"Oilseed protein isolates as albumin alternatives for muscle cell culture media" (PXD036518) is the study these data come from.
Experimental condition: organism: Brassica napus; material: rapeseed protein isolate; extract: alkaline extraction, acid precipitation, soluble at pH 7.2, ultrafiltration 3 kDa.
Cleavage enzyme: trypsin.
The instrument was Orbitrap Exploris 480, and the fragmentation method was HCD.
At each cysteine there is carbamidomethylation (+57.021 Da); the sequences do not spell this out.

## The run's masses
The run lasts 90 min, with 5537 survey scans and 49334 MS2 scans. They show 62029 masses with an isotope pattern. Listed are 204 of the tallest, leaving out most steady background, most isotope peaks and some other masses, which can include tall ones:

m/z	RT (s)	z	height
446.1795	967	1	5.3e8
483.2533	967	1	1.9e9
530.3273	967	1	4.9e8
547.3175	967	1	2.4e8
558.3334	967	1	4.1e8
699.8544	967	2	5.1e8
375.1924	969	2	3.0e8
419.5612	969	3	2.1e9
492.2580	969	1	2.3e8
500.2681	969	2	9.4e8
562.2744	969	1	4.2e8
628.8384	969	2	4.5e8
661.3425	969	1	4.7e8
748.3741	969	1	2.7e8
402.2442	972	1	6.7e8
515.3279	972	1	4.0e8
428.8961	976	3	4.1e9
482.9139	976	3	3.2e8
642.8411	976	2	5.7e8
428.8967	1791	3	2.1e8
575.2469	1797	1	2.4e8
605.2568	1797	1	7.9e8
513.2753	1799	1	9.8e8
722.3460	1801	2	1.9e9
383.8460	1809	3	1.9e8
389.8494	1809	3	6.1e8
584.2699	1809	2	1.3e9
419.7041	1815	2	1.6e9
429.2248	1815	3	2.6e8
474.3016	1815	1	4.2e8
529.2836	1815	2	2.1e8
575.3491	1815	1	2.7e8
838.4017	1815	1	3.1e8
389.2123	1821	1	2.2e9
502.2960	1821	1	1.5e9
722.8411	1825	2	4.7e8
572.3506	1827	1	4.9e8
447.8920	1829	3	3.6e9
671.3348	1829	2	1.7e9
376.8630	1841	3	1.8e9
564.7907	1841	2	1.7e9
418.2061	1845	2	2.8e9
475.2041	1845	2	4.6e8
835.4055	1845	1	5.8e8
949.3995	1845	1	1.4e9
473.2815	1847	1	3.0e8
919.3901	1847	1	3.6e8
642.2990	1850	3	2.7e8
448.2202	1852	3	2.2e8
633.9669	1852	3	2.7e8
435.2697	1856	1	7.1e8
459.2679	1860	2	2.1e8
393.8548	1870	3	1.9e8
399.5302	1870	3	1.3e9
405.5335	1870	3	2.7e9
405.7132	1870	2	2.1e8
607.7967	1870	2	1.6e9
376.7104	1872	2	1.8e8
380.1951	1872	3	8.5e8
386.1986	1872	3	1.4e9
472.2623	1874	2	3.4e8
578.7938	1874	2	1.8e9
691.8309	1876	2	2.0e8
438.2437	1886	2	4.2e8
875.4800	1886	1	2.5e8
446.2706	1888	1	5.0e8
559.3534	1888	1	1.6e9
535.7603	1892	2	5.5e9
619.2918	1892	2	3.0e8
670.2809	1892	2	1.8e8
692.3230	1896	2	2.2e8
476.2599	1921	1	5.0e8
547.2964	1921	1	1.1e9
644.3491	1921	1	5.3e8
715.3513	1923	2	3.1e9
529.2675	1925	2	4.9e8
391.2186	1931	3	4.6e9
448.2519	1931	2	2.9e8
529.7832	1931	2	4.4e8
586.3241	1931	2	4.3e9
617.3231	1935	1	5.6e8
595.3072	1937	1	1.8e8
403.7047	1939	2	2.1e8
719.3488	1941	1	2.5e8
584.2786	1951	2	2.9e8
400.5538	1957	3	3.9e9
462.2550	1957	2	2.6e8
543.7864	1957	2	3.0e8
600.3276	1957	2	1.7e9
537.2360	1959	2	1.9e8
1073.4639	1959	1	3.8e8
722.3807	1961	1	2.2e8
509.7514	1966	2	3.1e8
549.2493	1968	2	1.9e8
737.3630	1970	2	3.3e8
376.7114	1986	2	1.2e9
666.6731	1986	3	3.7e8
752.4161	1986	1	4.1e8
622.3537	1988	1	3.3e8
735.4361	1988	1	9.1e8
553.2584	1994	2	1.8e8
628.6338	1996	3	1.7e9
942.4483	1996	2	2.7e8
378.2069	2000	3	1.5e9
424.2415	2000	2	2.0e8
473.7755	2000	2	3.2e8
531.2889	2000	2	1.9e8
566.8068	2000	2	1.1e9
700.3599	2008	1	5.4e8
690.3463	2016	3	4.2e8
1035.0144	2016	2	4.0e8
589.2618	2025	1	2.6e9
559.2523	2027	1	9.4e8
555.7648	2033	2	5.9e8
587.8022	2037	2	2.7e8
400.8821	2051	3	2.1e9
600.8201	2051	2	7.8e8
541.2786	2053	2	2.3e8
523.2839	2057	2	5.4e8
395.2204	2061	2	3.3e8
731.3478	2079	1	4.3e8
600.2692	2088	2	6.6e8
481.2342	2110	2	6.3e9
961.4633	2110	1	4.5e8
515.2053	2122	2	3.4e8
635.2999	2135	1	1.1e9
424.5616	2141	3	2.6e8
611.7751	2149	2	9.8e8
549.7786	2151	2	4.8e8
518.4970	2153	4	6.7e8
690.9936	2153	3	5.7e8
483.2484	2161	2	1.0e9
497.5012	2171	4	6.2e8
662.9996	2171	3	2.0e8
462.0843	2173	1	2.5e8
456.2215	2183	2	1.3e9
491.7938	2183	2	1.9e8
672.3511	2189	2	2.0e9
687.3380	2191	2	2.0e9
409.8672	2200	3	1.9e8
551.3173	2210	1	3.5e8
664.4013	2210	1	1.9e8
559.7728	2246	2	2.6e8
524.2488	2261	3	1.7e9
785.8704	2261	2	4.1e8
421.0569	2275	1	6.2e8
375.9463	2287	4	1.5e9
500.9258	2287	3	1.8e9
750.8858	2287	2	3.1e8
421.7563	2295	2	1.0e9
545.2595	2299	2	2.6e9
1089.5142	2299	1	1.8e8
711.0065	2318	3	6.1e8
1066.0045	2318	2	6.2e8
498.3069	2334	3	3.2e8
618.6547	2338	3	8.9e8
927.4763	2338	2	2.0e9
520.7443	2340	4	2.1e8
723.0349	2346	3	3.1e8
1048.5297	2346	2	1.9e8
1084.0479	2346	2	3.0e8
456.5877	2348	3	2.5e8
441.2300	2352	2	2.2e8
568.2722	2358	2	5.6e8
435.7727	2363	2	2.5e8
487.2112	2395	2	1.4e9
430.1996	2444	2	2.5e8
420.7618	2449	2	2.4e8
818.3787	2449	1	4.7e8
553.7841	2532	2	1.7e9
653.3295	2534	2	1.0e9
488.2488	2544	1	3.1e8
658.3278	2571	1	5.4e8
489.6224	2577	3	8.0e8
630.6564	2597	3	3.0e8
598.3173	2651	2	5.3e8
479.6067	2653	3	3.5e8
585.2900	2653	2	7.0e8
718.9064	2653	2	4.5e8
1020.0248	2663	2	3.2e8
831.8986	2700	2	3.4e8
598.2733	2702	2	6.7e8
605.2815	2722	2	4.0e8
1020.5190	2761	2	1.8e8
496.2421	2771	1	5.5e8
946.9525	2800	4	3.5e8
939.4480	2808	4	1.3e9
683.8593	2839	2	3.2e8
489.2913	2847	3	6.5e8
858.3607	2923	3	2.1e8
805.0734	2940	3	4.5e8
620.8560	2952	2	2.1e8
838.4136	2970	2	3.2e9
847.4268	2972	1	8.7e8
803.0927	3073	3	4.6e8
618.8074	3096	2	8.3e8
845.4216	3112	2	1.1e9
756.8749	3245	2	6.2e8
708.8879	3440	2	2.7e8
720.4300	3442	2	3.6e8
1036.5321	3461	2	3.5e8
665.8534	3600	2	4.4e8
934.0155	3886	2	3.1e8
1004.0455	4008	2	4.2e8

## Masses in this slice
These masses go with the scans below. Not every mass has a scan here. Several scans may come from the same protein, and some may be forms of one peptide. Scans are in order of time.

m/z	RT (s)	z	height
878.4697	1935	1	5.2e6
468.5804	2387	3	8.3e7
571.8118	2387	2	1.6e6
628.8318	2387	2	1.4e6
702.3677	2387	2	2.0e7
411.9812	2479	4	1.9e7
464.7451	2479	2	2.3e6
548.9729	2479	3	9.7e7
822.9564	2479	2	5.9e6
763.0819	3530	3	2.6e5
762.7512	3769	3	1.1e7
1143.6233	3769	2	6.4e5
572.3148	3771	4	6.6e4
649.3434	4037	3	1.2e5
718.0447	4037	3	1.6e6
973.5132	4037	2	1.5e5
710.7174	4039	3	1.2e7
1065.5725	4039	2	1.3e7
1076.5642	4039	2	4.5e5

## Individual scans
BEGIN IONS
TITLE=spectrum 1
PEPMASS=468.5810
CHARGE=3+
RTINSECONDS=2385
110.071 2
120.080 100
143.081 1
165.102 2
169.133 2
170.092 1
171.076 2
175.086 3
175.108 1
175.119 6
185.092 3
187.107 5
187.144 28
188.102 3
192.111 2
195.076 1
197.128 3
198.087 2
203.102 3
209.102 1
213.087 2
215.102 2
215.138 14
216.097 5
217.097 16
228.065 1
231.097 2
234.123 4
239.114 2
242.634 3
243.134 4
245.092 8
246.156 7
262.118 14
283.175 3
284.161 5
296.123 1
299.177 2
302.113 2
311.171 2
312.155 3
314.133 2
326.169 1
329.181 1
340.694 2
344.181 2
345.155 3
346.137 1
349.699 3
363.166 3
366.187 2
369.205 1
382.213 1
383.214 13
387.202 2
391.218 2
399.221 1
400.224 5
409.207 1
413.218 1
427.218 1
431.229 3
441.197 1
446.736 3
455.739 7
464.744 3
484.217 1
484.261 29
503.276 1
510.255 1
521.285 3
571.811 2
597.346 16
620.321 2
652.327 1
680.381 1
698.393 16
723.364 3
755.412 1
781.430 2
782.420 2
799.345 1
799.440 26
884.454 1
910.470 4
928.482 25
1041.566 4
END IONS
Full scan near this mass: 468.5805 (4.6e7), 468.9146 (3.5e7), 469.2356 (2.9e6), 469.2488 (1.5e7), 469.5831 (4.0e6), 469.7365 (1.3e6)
ID: FNTLETTLTHAR, 99%
Annotation: 110.071: Imm-H; 120.080: Imm-F; 175.108: int. TT-CO; 175.119: y1; 185.092: int. TT-H2O; 187.144: int. TL-CO; 188.102: int. NT-CO; 192.111: y3++; 197.128: int. TL-H2O; 198.087: int. NT-H2O; 203.102: int. TT; 209.102: int. HA; 213.087: int. ET-H2O; 215.138: int. TL; 216.097: int. NT; 231.097: int. ET; 234.123: a2; 239.114: int. TH; 242.634: y4++; 243.134: int. LE; 245.092: b2-NH3; 246.156: y2; 262.118: b2; 299.177: y5++; 311.171: int. NTL-H2O; 326.169: int. TLE-H2O; 329.181: int. NTL; 340.694: y6-H2O++; 344.181: int. TLE; 345.155: b3-H2O; 346.137: b3-NH3; 349.699: y6++; 363.166: b3; 366.187: y3-NH3; 383.214: y3; 391.218: y7-H2O++; 400.224: y7++; 455.739: y8-H2O++; 464.744: y8++; 484.261: y4; 521.285: y9++; 571.811: y10++; 597.346: y5; 620.321: y11-NH3++; 680.381: y6-H2O; 698.393: y6; 781.430: y7-H2O; 782.420: y7-NH3; 799.440: y7; 910.470: y8-H2O; 928.482: y8; 1041.566: y9

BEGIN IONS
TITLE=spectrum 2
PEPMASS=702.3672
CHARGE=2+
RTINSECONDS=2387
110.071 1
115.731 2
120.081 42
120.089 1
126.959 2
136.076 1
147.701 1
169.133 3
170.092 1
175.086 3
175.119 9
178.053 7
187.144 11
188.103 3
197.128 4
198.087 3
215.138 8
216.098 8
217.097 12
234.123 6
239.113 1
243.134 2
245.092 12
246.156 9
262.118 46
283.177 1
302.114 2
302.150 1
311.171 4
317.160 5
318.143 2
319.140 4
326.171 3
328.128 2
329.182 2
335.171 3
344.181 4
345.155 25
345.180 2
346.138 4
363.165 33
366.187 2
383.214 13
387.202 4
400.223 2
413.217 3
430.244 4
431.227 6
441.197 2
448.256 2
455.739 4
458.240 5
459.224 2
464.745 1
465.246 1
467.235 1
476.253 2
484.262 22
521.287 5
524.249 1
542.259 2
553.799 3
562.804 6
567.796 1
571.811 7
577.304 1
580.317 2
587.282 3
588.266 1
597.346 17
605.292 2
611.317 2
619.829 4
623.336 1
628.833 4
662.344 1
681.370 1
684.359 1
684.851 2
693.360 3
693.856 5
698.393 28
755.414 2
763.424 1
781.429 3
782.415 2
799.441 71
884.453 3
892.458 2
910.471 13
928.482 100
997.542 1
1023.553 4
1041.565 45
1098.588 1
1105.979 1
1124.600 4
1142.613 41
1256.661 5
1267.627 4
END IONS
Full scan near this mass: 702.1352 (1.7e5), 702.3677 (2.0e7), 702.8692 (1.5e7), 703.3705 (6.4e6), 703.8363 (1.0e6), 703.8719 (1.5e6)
Same neutral mass as scan 1, in a different charge state and at about the same time. The peaks in common include that scan's y6, y7, y7++, y8, y8++, y9, y9++ and y10++.
ID: FNTLETTLTHAR, 99%
Annotation: 110.071: Imm-H; 120.081: Imm-F; 175.119: y1; 187.144: int. TL-CO; 188.103: int. NT-CO; 197.128: int. TL-H2O; 198.087: int. NT-H2O; 215.138: int. TL; 216.098: int. NT; 234.123: a2; 239.113: int. TH; 243.134: int. LE; 245.092: b2-NH3; 246.156: y2; 262.118: b2; 311.171: int. NTL-H2O; 326.171: int. TLE-H2O; 329.182: int. NTL; 335.171: a3; 344.181: int. TLE; 345.155: b3-H2O; 346.138: b3-NH3; 363.165: b3; 366.187: y3-NH3; 383.214: y3; 400.223: y7++; 448.256: a4; 455.739: y8-H2O++; 458.240: b4-H2O; 459.224: b4-NH3; 464.745: y8++; 465.246: y8++ isotope; 467.235: y4-NH3; 476.253: b4; 484.262: y4; 521.287: y9++; 562.804: y10-H2O++; 571.811: y10++; 580.317: y5-NH3; 587.282: b5-H2O; 588.266: b5-NH3; 597.346: y5; 605.292: b5; 619.829: y11-H2O++; 628.833: y11++; 681.370: y6-NH3; 693.360: p-H2O++; 693.856: p-NH3++; 698.393: y6; 781.429: y7-H2O; 782.415: y7-NH3; 799.441: y7; 910.471: y8-H2O; 928.482: y8; 1023.553: y9-H2O; 1041.565: y9; 1124.600: y10-H2O; 1142.613: y10; 1256.661: y11

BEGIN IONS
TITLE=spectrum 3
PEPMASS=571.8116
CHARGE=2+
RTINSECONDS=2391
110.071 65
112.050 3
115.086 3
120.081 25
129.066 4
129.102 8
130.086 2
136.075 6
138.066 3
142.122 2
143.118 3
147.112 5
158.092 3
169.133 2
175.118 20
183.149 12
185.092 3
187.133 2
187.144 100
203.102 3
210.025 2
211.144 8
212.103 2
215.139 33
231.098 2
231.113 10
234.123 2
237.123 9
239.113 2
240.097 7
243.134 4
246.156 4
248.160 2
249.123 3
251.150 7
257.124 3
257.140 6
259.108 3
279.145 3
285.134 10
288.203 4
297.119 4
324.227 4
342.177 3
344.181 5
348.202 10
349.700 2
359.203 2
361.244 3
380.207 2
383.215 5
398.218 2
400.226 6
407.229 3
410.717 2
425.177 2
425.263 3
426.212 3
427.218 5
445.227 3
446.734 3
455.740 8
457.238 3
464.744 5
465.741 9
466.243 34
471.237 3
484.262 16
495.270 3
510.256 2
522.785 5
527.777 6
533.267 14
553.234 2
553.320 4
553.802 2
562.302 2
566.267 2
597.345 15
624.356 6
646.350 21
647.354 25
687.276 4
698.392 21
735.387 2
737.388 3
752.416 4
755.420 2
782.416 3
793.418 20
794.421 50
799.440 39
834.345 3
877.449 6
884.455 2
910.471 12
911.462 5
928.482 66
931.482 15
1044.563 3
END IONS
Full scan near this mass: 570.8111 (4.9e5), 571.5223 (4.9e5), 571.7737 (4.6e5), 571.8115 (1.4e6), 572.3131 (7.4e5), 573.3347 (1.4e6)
Compared with scan 2, this peptide measures about 261.11 Da lighter. The two peak together, so the shorter may have broken off the longer in the ion source. Shared peaks include scan 2's y3, y4, y5, y6, y7, y7++, y8 and y8++. Shifted by that mass: scan 2's b4 to 215.139 (b2 here), b5 to 344.181 (b3 here).
ID: TLETTLTHAR, 99%
Annotation: 110.071: Imm-H; 158.092: y1-NH3; 175.118: y1; 185.092: int. TT-H2O; 187.144: a2; 203.102: int. TT; 215.139: b2; 231.098: int. ET; 239.113: int. TH; 243.134: int. LE; 246.156: y2; 344.181: b3; 349.700: y6++; 383.215: y3; 400.226: y7++; 427.218: b4-H2O; 445.227: b4; 455.740: y8-H2O++; 464.744: y8++; 484.262: y4; 597.345: y5; 698.392: y6; 782.416: y7-NH3; 799.440: y7; 910.471: y8-H2O; 911.462: y8-NH3; 928.482: y8

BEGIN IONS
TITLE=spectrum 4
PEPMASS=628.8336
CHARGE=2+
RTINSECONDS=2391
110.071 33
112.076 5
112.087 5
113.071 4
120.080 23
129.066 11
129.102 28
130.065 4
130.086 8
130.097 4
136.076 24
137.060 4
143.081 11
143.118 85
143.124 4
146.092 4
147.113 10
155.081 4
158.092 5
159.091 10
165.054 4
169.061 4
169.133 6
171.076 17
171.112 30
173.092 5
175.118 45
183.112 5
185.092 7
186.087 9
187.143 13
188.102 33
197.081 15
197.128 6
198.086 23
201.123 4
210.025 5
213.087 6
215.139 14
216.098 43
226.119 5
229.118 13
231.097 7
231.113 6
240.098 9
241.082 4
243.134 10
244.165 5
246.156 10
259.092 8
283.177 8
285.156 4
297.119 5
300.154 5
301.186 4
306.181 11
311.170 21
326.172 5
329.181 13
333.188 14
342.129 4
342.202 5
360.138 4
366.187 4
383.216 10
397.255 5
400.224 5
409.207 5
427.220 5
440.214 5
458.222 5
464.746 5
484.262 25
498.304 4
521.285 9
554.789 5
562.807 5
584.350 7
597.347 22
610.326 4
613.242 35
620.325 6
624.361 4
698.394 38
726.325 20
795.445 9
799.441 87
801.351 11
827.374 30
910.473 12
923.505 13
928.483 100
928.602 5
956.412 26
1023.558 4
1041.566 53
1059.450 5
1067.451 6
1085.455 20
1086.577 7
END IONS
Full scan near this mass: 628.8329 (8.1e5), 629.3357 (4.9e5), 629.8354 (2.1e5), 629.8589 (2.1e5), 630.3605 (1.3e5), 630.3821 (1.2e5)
Compared with scan 3, this peptide measures about 114.04 Da heavier. The two peak together, so the shorter may have broken off the longer in the ion source. Shared peaks include scan 3's y3, y4, y5, y6, y7, y7++, y8 and y8++. Moved by the same mass: that scan's b2 to 329.181 (b3 here), b3 to 458.222 (b4 here).
ID: NTLETTLTHAR, 99%
Annotation: 110.071: Imm-H; 112.087: Imm-R-NH3; 158.092: y1-NH3; 175.118: y1; 187.143: int. TL-CO; 188.102: a2; 197.128: int. TL-H2O; 198.086: b2-H2O; 213.087: int. ET-H2O; 215.139: int. TL; 216.098: b2; 231.097: int. ET; 243.134: int. LE; 246.156: y2; 301.186: a3; 311.170: b3-H2O; 329.181: b3; 366.187: y3-NH3; 383.216: y3; 400.224: y7++; 440.214: b4-H2O; 458.222: b4; 464.746: y8++; 484.262: y4; 521.285: y9++; 562.807: y10-H2O++; 597.347: y5; 620.325: p-NH3++; 698.394: y6; 799.441: y7; 910.473: y8-H2O; 928.483: y8; 1023.558: y9-H2O; 1041.566: y9

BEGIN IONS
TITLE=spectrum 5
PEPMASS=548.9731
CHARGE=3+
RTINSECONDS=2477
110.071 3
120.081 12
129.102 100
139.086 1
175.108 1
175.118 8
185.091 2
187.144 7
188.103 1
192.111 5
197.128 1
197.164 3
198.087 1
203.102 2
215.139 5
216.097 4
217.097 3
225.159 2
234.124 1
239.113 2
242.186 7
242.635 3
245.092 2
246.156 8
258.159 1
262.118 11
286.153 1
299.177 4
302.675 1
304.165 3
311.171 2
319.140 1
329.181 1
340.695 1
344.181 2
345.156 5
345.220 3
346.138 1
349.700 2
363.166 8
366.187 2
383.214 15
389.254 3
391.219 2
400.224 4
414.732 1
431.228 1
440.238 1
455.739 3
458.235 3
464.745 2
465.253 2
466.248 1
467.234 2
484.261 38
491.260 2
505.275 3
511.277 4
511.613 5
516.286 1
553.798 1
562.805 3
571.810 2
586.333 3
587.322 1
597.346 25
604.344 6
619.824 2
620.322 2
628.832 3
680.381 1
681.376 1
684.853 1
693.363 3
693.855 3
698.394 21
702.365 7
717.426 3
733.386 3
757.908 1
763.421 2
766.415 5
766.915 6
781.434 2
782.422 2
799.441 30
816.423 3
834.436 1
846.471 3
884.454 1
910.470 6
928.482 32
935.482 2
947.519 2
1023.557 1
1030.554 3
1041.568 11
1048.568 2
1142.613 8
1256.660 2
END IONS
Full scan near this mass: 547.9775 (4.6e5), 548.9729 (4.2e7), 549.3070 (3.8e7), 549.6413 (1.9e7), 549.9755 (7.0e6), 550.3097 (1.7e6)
Against scan 1, this peptide measures about 241.18 Da heavier. Recurring here: scan 1's y6, y6++, y7, y7++, y8, y8++, y9 and y10++. Shifted by that mass: scan 1's b3 to 604.344 (b5 here).
ID: IKFNTLETTLTHAR, 99%
Annotation: 110.071: Imm-H; 120.081: Imm-F; 175.108: int. TT-CO; 175.118: y1; 185.091: int. TT-H2O; 187.144: int. TL-CO; 188.103: int. NT-CO; 192.111: y3++; 197.128: int. TL-H2O; 198.087: int. NT-H2O; 203.102: int. TT; 215.139: int. TL; 216.097: int. NT; 225.159: b2-NH3; 234.124: y4-NH3++; 239.113: int. TH; 242.186: b2; 242.635: y4++; 246.156: y2; 262.118: int. FN; 299.177: y5++; 302.675: b5++; 311.171: int. NTL-H2O; 329.181: int. NTL; 340.695: y6-H2O++; 344.181: int. TLE; 345.156: int. FNT-H2O; 349.700: y6++; 363.166: int. FNT; 366.187: y3-NH3; 383.214: y3; 389.254: b3; 391.219: y7-H2O++; 400.224: y7++; 414.732: b7-H2O++; 455.739: y8-H2O++; 464.745: y8++; 465.253: b8-H2O++; 466.248: y4-H2O; 467.234: y4-NH3; 484.261: y4; 491.260: int. KFNT; 511.277: y13+++; 511.613: y13+++ isotope; 562.805: y10-H2O++; 571.810: y10++; 586.333: b5-H2O; 587.322: b5-NH3; 597.346: y5; 604.344: b5; 619.824: y11-H2O++; 620.322: y11-NH3++; 628.832: y11++; 680.381: y6-H2O; 693.363: y12-H2O++; 693.855: y12-NH3++; 698.394: y6; 702.365: y12++; 717.426: b6; 766.415: y13++; 766.915: y13++ isotope; 781.434: y7-H2O; 799.441: y7; 846.471: b7; 910.470: y8-H2O; 928.482: y8; 947.519: b8; 1023.557: y9-H2O; 1030.554: b9-H2O; 1041.568: y9; 1048.568: b9; 1142.613: y10; 1256.660: y11

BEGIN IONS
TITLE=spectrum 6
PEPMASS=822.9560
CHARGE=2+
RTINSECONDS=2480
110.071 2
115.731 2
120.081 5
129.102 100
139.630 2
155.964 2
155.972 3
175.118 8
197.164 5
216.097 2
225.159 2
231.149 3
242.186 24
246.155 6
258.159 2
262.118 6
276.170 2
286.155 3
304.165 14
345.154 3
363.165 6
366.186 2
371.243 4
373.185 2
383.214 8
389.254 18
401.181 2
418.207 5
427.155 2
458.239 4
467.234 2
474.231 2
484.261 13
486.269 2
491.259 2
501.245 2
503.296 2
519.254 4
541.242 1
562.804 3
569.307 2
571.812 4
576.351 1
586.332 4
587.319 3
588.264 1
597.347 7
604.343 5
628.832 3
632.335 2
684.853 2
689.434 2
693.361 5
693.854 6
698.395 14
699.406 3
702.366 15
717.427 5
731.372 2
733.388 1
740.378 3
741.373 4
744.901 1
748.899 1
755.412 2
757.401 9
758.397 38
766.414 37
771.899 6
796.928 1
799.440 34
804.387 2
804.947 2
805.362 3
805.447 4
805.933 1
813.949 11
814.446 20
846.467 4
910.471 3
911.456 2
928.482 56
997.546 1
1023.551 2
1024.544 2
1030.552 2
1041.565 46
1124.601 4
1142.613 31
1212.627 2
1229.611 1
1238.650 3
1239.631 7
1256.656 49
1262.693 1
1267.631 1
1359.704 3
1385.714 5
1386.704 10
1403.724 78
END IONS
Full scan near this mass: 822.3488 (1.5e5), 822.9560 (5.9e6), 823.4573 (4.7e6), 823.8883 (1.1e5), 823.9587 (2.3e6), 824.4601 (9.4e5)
Same neutral mass as scan 5, in a different charge state and at about the same time. Shared peaks include scan 5's y8, y9, y10, y10++, y11, y11++, y12++ and y13++.
ID: IKFNTLETTLTHAR, 99%
Annotation: 110.071: Imm-H; 120.081: Imm-F; 175.118: y1; 216.097: int. NT; 225.159: b2-NH3; 242.186: b2; 246.155: y2; 262.118: int. FN; 276.170: int. KF; 345.154: int. FNT-H2O; 363.165: int. FNT; 366.186: y3-NH3; 371.243: b3-H2O; 383.214: y3; 389.254: b3; 467.234: y4-NH3; 484.261: y4; 486.269: b4-NH3; 491.259: int. KFNT; 503.296: b4; 562.804: y10-H2O++; 571.812: y10++; 576.351: a5; 586.332: b5-H2O; 587.319: b5-NH3; 597.347: y5; 604.343: b5; 628.832: y11++; 689.434: a6; 693.361: y12-H2O++; 693.854: y12-NH3++; 698.395: y6; 702.366: y12++; 717.427: b6; 757.401: y13-H2O++; 766.414: y13++; 799.440: y7; 813.949: p-H2O++; 814.446: p-NH3++; 846.467: b7; 910.471: y8-H2O; 911.456: y8-NH3; 928.482: y8; 1023.551: y9-H2O; 1024.544: y9-NH3; 1030.552: b9-H2O; 1041.565: y9; 1124.601: y10-H2O; 1142.613: y10; 1238.650: y11-H2O; 1239.631: y11-NH3; 1256.656: y11; 1262.693: b11; 1385.714: y12-H2O; 1386.704: y12-NH3; 1403.724: y12

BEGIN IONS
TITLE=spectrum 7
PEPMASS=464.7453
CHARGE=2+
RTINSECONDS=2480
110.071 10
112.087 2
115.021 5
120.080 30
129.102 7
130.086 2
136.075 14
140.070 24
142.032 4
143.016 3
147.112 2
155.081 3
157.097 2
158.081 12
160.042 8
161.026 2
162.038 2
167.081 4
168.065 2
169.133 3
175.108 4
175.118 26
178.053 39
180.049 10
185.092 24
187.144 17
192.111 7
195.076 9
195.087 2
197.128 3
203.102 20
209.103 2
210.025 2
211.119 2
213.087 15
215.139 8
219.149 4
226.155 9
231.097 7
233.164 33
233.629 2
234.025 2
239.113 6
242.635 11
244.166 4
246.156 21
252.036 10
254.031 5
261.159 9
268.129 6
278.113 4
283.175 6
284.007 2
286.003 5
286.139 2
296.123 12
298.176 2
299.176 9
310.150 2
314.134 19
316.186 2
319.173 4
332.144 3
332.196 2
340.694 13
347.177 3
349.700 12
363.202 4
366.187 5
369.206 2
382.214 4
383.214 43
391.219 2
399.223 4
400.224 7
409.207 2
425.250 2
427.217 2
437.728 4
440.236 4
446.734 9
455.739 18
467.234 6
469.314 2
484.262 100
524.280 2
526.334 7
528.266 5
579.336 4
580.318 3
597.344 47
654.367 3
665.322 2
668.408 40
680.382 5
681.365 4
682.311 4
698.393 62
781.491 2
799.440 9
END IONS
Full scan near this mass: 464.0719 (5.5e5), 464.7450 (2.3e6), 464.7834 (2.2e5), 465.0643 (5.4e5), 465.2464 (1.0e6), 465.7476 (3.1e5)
Relative to scan 3, the neutral mass is about 214.13 Da lighter. The peaks in common include that scan's y2, y3, y4, y5, y6, y6++, y7 and y7++. Moved by the same mass: scan 3's b4 to 231.097 (b2 here).
ID: ETTLTHAR, 99%
Annotation: 110.071: Imm-H; 112.087: Imm-R-NH3; 175.118: y1; 187.144: int. TL-CO; 197.128: int. TL-H2O; 203.102: a2; 209.103: int. HA; 211.119: int. TH-CO; 213.087: b2-H2O; 215.139: int. TL; 231.097: b2; 233.629: y4-H2O++; 239.113: int. TH; 242.635: y4++; 246.156: y2; 298.176: int. TTL-H2O; 299.176: y5++; 310.150: int. THA; 314.134: b3-H2O; 316.186: int. TTL; 332.144: b3; 340.694: y6-H2O++; 349.700: y6++; 366.187: y3-NH3; 383.214: y3; 391.219: y7-H2O++; 400.224: y7++; 427.217: b4-H2O; 455.739: p-H2O++; 467.234: y4-NH3; 484.262: y4; 528.266: b5-H2O; 579.336: y5-H2O; 580.318: y5-NH3; 597.344: y5; 665.322: b6-H2O; 680.382: y6-H2O; 681.365: y6-NH3; 698.393: y6; 799.440: y7

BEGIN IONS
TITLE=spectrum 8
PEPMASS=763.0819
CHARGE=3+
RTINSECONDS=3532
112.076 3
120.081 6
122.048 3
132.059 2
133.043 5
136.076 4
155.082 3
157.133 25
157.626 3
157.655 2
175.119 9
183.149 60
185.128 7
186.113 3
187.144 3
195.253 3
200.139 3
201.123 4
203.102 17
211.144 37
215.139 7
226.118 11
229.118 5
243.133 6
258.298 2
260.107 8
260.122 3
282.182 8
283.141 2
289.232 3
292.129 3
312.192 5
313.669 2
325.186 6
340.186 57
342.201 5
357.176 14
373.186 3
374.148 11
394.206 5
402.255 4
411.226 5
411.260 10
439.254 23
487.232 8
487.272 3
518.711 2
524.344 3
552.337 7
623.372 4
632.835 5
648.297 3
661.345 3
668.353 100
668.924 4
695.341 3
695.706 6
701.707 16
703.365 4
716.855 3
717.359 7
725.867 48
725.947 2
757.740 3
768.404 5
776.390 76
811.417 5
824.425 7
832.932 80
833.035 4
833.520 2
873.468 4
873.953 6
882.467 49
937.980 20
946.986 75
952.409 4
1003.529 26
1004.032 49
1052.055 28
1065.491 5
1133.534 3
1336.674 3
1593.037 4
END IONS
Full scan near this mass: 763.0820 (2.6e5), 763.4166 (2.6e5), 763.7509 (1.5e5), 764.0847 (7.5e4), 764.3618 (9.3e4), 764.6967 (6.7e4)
ID: ALPLEVLTN[+0.9840]AYQISLEEARR, 98%
Annotation: 136.076: Imm-Y; 157.133: a2; 175.119: y1; 183.149: int. LP-CO; 185.128: b2; 187.144: int. LT-CO; 201.123: int. IS; 211.144: int. LP; 215.139: int. LT; 229.118: int. EV; 243.133: int. LE; 282.182: b3; 292.129: int. YQ; 340.186: int. PLE; 342.201: int. LEV; 402.255: y3; 439.254: int. PLEV; 487.272: y8++; 552.337: int. PLEVL; 623.372: b6; 632.835: y10++; 668.353: y11++; 701.707: y18+++; 716.855: y12-H2O++; 717.359: y12-NH3++; 725.867: y12++; 776.390: y13++; 824.425: y14-NH3++; 832.932: y14++; 873.468: y15-H2O++; 873.953: y15-NH3++; 882.467: y15++; 937.980: y16-H2O++; 946.986: y16++; 1003.529: y17++; 1004.032: y17++ isotope; 1052.055: y18++

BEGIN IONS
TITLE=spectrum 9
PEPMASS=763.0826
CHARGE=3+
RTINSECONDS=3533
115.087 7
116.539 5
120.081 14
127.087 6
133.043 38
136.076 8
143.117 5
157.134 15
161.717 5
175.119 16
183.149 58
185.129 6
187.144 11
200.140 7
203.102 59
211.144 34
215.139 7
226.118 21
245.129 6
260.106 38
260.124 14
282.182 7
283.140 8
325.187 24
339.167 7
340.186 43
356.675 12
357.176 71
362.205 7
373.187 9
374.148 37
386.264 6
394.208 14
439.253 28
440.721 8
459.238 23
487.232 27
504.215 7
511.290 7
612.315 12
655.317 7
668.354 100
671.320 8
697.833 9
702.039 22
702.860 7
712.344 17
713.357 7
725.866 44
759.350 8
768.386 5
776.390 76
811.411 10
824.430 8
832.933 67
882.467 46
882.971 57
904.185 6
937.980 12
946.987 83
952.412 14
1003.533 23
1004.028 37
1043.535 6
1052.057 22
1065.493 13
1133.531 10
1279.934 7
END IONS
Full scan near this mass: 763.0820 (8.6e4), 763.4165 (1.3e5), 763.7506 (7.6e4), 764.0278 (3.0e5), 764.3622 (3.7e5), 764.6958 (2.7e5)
The same precursor as scan 8 and at about the same time. Shared peaks include that scan's y11++, y12++, y13++, y14++, y15++, y16++, y17++ and y18++.
ID: ALPLEVLTN[+0.9840]AYQISLEEARR, 85%
Annotation: 136.076: Imm-Y; 157.134: a2; 175.119: y1; 185.129: b2; 282.182: b3; 340.186: int. PLE; 439.253: int. PLEV; 668.354: y11++; 725.866: y12++; 776.390: y13++; 832.933: y14++; 882.467: y15++; 882.971: y15++ isotope; 937.980: y16-H2O++; 946.987: y16++; 1003.533: y17++; 1004.028: y17++ isotope; 1043.535: y18-NH3++; 1052.057: y18++

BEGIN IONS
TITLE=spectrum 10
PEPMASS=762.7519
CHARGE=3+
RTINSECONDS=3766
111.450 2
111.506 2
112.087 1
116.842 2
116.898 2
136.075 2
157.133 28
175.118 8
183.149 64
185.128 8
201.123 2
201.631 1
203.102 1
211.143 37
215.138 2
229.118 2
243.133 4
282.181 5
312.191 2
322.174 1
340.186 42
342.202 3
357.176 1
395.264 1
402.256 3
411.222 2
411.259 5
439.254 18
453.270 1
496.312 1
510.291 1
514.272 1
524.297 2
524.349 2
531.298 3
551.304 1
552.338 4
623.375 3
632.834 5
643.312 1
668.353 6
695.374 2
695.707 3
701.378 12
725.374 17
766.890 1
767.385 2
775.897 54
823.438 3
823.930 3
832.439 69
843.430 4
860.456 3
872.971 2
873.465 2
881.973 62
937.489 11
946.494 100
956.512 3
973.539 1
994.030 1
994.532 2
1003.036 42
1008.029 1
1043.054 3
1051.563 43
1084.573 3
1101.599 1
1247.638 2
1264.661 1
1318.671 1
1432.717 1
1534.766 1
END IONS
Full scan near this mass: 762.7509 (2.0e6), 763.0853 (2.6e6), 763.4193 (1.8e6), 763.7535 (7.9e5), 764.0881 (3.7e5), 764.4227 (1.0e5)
Against scan 8, this peptide measures about 0.99 Da lighter. Shared peaks include scan 8's b2, b3, b6, y1, y3, y10++ and y11++. Moved by the same mass, divided by the ion's charge: scan 8's y12++ to 725.374, y13++ to 775.897, y14++ to 832.439, y15++ to 881.973, y16++ to 946.494.
ID: ALPLEVLTNAYQISLEEARR, 99%
Annotation: 112.087: Imm-R-NH3; 136.075: Imm-Y; 157.133: a2; 175.118: y1; 183.149: int. LP-CO; 185.128: b2; 201.123: int. IS; 201.631: y3++; 211.143: int. LP; 215.138: int. LT; 229.118: int. EV; 243.133: int. LE; 282.181: b3; 322.174: int. PLE-H2O; 340.186: int. PLE; 342.202: int. LEV; 395.264: b4; 402.256: y3; 439.254: int. PLEV; 453.270: int. LPLE; 514.272: y4-NH3; 531.298: y4; 551.304: y9++; 552.338: int. PLEVL; 623.375: b6; 632.834: y10++; 643.312: y5-NH3; 668.353: y11++; 701.378: y18+++; 725.374: y12++; 766.890: y13-H2O++; 767.385: y13-NH3++; 775.897: y13++; 823.438: y14-H2O++; 823.930: y14-NH3++; 832.439: y14++; 843.430: y7-NH3; 860.456: y7; 872.971: y15-H2O++; 873.465: y15-NH3++; 881.973: y15++; 937.489: y16-H2O++; 946.494: y16++; 956.512: y8-NH3; 973.539: y8; 994.030: y17-H2O++; 994.532: y17-NH3++; 1003.036: y17++; 1043.054: y18-NH3++; 1051.563: y18++; 1084.573: y9-NH3; 1101.599: y9; 1247.638: y10-NH3; 1264.661: y10; 1318.671: y11-NH3; 1432.717: y12-NH3

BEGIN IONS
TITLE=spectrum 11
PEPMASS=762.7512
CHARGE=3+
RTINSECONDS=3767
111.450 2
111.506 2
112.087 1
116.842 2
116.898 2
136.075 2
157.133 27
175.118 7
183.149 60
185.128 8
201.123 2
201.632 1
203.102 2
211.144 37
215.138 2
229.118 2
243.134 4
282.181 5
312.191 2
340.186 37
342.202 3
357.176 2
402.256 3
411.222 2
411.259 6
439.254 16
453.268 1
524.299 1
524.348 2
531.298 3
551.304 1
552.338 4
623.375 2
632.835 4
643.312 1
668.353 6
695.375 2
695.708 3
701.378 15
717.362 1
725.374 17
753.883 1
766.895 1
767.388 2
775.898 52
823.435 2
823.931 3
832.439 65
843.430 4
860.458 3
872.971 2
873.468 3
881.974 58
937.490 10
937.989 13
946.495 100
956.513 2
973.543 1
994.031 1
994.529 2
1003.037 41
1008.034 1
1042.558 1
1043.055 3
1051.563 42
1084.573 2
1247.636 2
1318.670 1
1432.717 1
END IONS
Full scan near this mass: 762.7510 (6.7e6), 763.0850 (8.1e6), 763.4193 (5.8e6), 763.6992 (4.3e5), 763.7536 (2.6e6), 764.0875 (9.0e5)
The same precursor as scan 10 and at about the same time. Recurring here: that scan's y12++, y13++, y14++, y15++, y16++, y17++, y18++ and y18+++.
ID: ALPLEVLTNAYQISLEEARR, 99%
Annotation: 112.087: Imm-R-NH3; 136.075: Imm-Y; 157.133: a2; 175.118: y1; 183.149: int. LP-CO; 185.128: b2; 201.123: int. IS; 201.632: y3++; 211.144: int. LP; 215.138: int. LT; 229.118: int. EV; 243.134: int. LE; 282.181: b3; 340.186: int. PLE; 342.202: int. LEV; 402.256: y3; 439.254: int. PLEV; 453.268: int. LPLE; 531.298: y4; 551.304: y9++; 552.338: int. PLEVL; 623.375: b6; 632.835: y10++; 643.312: y5-NH3; 668.353: y11++; 701.378: y18+++; 725.374: y12++; 766.895: y13-H2O++; 767.388: y13-NH3++; 775.898: y13++; 823.435: y14-H2O++; 823.931: y14-NH3++; 832.439: y14++; 843.430: y7-NH3; 860.458: y7; 872.971: y15-H2O++; 873.468: y15-NH3++; 881.974: y15++; 937.490: y16-H2O++; 937.989: y16-NH3++; 946.495: y16++; 956.513: y8-NH3; 973.543: y8; 994.031: y17-H2O++; 994.529: y17-NH3++; 1003.037: y17++; 1042.558: y18-H2O++; 1043.055: y18-NH3++; 1051.563: y18++; 1084.573: y9-NH3; 1247.636: y10-NH3; 1318.670: y11-NH3; 1432.717: y12-NH3

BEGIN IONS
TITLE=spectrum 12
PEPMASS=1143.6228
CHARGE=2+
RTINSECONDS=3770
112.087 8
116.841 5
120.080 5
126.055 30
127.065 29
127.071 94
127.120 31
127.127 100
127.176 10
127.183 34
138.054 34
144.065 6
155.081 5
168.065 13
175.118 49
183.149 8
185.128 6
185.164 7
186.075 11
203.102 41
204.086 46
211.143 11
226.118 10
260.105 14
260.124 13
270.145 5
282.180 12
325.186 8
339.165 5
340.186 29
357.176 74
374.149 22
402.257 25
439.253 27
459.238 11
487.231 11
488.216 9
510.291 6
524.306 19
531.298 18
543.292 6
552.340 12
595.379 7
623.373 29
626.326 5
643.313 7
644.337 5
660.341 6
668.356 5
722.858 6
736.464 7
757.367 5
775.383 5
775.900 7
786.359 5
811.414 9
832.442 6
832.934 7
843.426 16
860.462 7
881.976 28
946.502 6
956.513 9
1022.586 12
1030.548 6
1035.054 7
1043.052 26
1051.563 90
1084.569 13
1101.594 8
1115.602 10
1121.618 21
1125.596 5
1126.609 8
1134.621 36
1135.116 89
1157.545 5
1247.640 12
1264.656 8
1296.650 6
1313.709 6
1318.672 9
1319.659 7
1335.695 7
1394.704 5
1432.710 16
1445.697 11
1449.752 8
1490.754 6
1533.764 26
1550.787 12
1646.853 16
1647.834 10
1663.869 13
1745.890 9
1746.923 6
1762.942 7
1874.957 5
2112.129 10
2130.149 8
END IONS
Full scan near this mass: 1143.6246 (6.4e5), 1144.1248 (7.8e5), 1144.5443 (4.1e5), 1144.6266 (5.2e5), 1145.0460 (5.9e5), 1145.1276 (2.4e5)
The same neutral mass as scan 11, in a different charge state and at about the same time. Shared peaks include that scan's y4, y7, y11++, y13++, y14++, y15++, y16++ and y18++.
ID: ALPLEVLTNAYQISLEEARR, 99%
Annotation: 112.087: Imm-R-NH3; 175.118: y1; 183.149: int. LP-CO; 185.128: b2; 211.143: int. LP; 282.180: b3; 340.186: int. PLE; 402.257: y3; 439.253: int. PLEV; 524.306: b5; 531.298: y4; 552.340: int. PLEVL; 595.379: a6; 623.373: b6; 643.313: y5-NH3; 660.341: y5; 668.356: y11++; 736.464: b7; 775.900: y13++; 832.442: y14++; 843.426: y7-NH3; 860.462: y7; 881.976: y15++; 946.502: y16++; 956.513: y8-NH3; 1022.586: b10; 1043.052: y18-NH3++; 1051.563: y18++; 1084.569: y9-NH3; 1101.594: y9; 1134.621: p-H2O++; 1135.116: p-NH3++; 1247.640: y10-NH3; 1264.656: y10; 1313.709: b12; 1318.672: y11-NH3; 1335.695: y11; 1432.710: y12-NH3; 1449.752: y12; 1533.764: y13-NH3; 1550.787: y13; 1646.853: y14-NH3; 1663.869: y14; 1762.942: y15; 1874.957: y16-NH3; 2112.129: b19

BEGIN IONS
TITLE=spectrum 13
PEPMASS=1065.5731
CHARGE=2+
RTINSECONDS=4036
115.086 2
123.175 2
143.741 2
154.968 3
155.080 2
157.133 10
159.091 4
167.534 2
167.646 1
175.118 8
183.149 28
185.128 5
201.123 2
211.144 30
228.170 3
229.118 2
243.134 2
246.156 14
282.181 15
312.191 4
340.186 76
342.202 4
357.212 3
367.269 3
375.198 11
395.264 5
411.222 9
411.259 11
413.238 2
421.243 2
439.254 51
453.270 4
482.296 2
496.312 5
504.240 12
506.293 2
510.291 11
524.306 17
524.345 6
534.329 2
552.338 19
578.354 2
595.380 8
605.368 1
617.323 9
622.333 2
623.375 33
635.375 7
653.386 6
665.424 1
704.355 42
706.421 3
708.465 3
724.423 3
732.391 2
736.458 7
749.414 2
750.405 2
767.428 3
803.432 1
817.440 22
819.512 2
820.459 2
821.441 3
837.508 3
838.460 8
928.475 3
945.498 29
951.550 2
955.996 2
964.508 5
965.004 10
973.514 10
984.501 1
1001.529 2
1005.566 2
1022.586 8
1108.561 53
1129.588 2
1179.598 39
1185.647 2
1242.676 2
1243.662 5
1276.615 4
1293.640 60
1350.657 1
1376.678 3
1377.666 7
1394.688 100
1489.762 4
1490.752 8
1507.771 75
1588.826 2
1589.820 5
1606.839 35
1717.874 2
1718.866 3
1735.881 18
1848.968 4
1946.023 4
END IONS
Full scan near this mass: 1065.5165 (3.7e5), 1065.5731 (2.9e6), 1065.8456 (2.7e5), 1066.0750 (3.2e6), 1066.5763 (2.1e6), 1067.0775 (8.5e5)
Against scan 12, this peptide measures about 156.10 Da lighter. Shared peaks include that scan's b2, b3, b5, b6, b7, b10 and y1. Shifted by that mass: scan 12's y3 to 246.156 (y2 here), y4 to 375.198 (y3 here), y5 to 504.240 (y4 here), y7 to 704.355 (y6 here), y9 to 945.498 (y8 here).
ID: ALPLEVLTNAYQISLEEAR, 99%
Annotation: 157.133: a2; 175.118: y1; 183.149: int. LP-CO; 185.128: b2; 201.123: int. IS; 211.144: int. LP; 229.118: int. EV; 243.134: int. LE; 246.156: y2; 282.181: b3; 340.186: int. PLE; 342.202: int. LEV; 367.269: a4; 375.198: y3; 395.264: b4; 439.254: int. PLEV; 453.270: int. LPLE; 496.312: a5; 504.240: y4; 506.293: b5-H2O; 524.306: b5; 552.338: int. PLEVL; 595.380: a6; 605.368: b6-H2O; 617.323: y5; 623.375: b6; 653.386: int. PLEVLT; 704.355: y6; 708.465: a7; 736.458: b7; 817.440: y7; 837.508: b8; 928.475: y8-NH3; 945.498: y8; 951.550: b9; 964.508: y17-H2O++; 965.004: y17-NH3++; 973.514: y17++; 1005.566: b10-NH3; 1022.586: b10; 1108.561: y9; 1179.598: y10; 1185.647: b11; 1276.615: y11-NH3; 1293.640: y11; 1376.678: y12-H2O; 1377.666: y12-NH3; 1394.688: y12; 1489.762: y13-H2O; 1490.752: y13-NH3; 1507.771: y13; 1588.826: y14-H2O; 1589.820: y14-NH3; 1606.839: y14; 1717.874: y15-H2O; 1718.866: y15-NH3; 1735.881: y15; 1848.968: y16; 1946.023: y17

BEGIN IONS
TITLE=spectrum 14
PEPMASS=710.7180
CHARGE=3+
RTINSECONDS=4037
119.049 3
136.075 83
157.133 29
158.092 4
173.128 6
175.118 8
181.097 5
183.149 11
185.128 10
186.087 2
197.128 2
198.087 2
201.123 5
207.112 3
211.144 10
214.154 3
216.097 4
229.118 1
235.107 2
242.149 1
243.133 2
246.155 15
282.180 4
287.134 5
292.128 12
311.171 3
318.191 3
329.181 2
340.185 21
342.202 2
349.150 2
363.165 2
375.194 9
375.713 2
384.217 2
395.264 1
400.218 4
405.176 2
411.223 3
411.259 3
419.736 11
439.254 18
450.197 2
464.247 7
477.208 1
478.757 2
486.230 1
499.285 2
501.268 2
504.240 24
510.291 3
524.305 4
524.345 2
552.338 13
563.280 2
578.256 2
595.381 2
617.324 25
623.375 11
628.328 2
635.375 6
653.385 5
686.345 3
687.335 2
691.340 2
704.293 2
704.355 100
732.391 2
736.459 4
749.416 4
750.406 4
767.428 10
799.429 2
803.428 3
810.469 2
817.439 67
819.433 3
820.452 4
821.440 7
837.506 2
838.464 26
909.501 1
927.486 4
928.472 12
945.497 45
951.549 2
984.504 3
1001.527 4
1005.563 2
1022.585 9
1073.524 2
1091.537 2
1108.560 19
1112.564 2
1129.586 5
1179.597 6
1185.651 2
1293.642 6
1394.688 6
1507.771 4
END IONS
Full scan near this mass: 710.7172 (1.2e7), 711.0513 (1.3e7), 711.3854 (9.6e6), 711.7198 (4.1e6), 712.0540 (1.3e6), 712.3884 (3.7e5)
The same neutral mass as scan 13, at another charge and at about the same time. Shared peaks include scan 13's y6, y7, y8, y9, y10, y11, y12 and y13.
ID: ALPLEVLTNAYQISLEEAR, 99%
Annotation: 136.075: Imm-Y; 157.133: a2; 158.092: y1-NH3; 173.128: int. IS-CO; 175.118: y1; 183.149: int. LP-CO; 185.128: b2; 186.087: int. NA; 198.087: int. TN-H2O; 201.123: int. IS; 207.112: int. AY-CO; 211.144: int. LP; 214.154: int. QI-CO; 216.097: int. TN; 229.118: int. EV; 235.107: int. AY; 242.149: int. QI; 243.133: int. LE; 246.155: y2; 282.180: b3; 287.134: int. TNA; 292.128: int. YQ; 311.171: int. LTN-H2O; 329.181: int. LTN; 340.185: int. PLE; 342.202: int. LEV; 349.150: int. NAY; 363.165: int. AYQ; 375.194: y3; 395.264: b4; 400.218: y7-H2O++; 439.254: int. PLEV; 450.197: int. TNAY; 464.247: y8-H2O++; 477.208: int. NAYQ; 486.230: y4-H2O; 504.240: y4; 524.305: b5; 552.338: int. PLEVL; 595.381: a6; 617.324: y5; 623.375: b6; 653.385: int. PLEVLT; 686.345: y6-H2O; 687.335: y6-NH3; 704.355: y6; 736.459: b7; 799.429: y7-H2O; 817.439: y7; 837.506: b8; 927.486: y8-H2O; 928.472: y8-NH3; 945.497: y8; 951.549: b9; 1005.563: b10-NH3; 1022.585: b10; 1091.537: y9-NH3; 1108.560: y9; 1179.597: y10; 1185.651: b11; 1293.642: y11; 1394.688: y12; 1507.771: y13

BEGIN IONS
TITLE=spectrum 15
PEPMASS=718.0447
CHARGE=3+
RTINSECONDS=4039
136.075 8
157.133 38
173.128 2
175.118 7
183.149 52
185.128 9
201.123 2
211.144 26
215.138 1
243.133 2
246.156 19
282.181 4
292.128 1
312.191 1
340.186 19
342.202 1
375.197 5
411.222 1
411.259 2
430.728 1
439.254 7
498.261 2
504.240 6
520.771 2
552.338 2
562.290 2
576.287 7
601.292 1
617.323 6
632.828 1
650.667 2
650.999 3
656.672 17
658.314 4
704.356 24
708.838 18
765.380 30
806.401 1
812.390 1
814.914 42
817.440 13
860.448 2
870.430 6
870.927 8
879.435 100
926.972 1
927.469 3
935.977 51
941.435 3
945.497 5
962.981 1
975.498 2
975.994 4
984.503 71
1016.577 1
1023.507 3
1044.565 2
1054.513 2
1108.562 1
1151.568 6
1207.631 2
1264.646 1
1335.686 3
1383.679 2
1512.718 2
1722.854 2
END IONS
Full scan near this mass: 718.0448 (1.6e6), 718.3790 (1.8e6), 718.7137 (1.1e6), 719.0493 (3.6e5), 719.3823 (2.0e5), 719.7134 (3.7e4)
ID: unidentified

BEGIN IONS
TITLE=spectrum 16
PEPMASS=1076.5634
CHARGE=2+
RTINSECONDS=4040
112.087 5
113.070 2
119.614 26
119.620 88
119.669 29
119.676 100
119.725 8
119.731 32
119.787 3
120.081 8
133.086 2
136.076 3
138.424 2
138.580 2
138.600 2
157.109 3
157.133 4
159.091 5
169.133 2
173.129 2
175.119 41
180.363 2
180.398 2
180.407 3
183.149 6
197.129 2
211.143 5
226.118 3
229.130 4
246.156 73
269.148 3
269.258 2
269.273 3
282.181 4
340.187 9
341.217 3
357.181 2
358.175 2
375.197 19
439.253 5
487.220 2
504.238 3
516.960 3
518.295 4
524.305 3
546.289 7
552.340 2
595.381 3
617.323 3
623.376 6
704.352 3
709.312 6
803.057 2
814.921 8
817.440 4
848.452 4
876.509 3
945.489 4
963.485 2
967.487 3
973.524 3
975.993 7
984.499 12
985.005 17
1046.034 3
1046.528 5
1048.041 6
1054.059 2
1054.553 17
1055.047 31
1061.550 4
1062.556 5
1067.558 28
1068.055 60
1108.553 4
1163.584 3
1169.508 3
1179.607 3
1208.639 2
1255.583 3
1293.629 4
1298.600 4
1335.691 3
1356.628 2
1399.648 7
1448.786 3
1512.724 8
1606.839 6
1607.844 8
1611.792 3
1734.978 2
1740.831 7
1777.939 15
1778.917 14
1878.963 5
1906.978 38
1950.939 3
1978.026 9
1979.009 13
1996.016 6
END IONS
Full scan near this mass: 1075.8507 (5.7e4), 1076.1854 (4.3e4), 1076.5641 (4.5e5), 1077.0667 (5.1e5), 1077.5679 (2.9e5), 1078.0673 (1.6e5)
Against scan 14, this peptide measures about 21.98 Da heavier. The peaks in common include scan 14's y4, y5, y6, y7, y8, y9, y10 and y11. Moved by the same mass: that scan's b5 to 546.289, b9 to 973.524.
ID: ALPLEVLTNAYQISLEEAR + a sodium ion in place of a proton (+21.982 Da) (site open), 90%
Annotation: 112.087: Imm-R-NH3; 136.076: Imm-Y; 157.109: y1-H2O; 157.133: a2; 175.119: y1; 229.130: y2-NH3; 246.156: y2; 282.181: b3; 357.181: y3-H2O; 358.175: y3-NH3; 375.197: y3; 487.220: y4-NH3; 504.238: y4; 518.295: a5; 546.289: b5; 617.323: y5; 704.352: y6; 817.440: y7; 945.489: y8; 973.524: b9; 975.993: y17-NH3++; 984.499: y17++; 985.005: y17++ isotope; 1067.558: p-H2O++; 1068.055: p-NH3++; 1108.553: y9; 1179.607: y10; 1293.629: y11; 1335.691: b12; 1448.786: b13; 1606.839: y14; 1607.844: y14 isotope; 1740.831: y15-NH3; 1777.939: b16; 1906.978: b17; 1978.026: b18

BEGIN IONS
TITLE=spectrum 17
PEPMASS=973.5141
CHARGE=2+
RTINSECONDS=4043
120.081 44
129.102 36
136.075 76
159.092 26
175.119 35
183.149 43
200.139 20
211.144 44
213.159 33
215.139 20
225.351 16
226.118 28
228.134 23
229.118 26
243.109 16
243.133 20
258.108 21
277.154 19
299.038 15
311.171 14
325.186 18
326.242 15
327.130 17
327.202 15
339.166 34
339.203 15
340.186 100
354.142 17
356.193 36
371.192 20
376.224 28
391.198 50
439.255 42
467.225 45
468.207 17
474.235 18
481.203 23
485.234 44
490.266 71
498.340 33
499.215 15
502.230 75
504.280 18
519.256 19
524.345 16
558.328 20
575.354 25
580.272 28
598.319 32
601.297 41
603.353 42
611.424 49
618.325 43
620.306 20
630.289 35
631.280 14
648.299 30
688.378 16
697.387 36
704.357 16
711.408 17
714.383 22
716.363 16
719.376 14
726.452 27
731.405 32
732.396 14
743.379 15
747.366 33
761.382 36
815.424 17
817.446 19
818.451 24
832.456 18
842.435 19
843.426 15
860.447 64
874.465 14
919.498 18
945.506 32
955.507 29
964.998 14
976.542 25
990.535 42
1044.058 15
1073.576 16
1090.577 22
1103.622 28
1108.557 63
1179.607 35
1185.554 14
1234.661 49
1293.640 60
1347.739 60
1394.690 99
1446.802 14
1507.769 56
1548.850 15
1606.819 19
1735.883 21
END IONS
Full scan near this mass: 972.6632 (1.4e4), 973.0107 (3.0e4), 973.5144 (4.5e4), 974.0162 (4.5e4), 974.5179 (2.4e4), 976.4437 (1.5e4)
Against scan 13, this peptide measures about 184.12 Da lighter. Shared peaks include scan 13's y7, y8, y9, y10, y11, y12, y13 and y15. Moved by the same mass: that scan's b4 to 211.144 (b2 here), b5 to 340.186 (b3 here), b6 to 439.255 (b4 here).
ID: PLEVLTNAYQISLEEAR, 99%
Annotation: 136.075: Imm-Y; 175.119: y1; 183.149: a2; 211.144: b2; 340.186: b3; 439.255: b4; 704.357: y6; 817.446: y7; 945.506: y8; 964.998: p-NH3++; 1108.557: y9; 1179.607: y10; 1293.640: y11; 1394.690: y12; 1507.769: y13; 1735.883: y15

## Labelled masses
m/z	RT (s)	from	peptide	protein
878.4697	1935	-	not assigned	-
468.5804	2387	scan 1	FNTLETTLTHAR	11S globulin (A0A078FMU9)
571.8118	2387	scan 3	TLETTLTHAR	11S globulin (A0A078FMU9)
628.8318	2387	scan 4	NTLETTLTHAR	11S globulin (A0A078FMU9)
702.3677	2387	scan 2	FNTLETTLTHAR	11S globulin (A0A078FMU9)
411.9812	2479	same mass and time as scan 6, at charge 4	IKFNTLETTLTHAR	11S globulin (A0A078FMU9)
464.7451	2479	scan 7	ETTLTHAR	11S globulin (A0A078FMU9)
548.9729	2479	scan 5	IKFNTLETTLTHAR	11S globulin (A0A078FMU9)
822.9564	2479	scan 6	IKFNTLETTLTHAR	11S globulin (A0A078FMU9)
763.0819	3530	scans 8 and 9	ALPLEVLTN[+0.9840]AYQISLEEARR	11S globulin (A0A078FMU9)
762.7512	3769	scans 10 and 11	ALPLEVLTNAYQISLEEARR	11S globulin (A0A078FMU9)
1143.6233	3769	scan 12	ALPLEVLTNAYQISLEEARR	11S globulin (A0A078FMU9)
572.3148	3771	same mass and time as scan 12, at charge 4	ALPLEVLTNAYQISLEEARR	11S globulin (A0A078FMU9)
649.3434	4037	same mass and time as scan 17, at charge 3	PLEVLTNAYQISLEEAR	11S globulin (A0A078FMU9)
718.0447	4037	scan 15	not assigned	-
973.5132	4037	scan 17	PLEVLTNAYQISLEEAR	11S globulin (A0A078FMU9)
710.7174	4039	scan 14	ALPLEVLTNAYQISLEEAR	11S globulin (A0A078FMU9)
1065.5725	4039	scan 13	ALPLEVLTNAYQISLEEAR	11S globulin (A0A078FMU9)
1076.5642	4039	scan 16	ALPLEVLTNAYQISLEEAR plus a sodium ion in place of a proton (+21.982 Da), site not determined	11S globulin (A0A078FMU9)

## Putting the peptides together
- Scans 1, 2, 3, 4, 5, 6, 7, 8, 9, 10, 11, 12, 13, 14, 16 and 17: 8 peptides of 11S globulin (BnaA08g13680D, A0A078FMU9). These scans cover residues 447-480 of its 493 residues.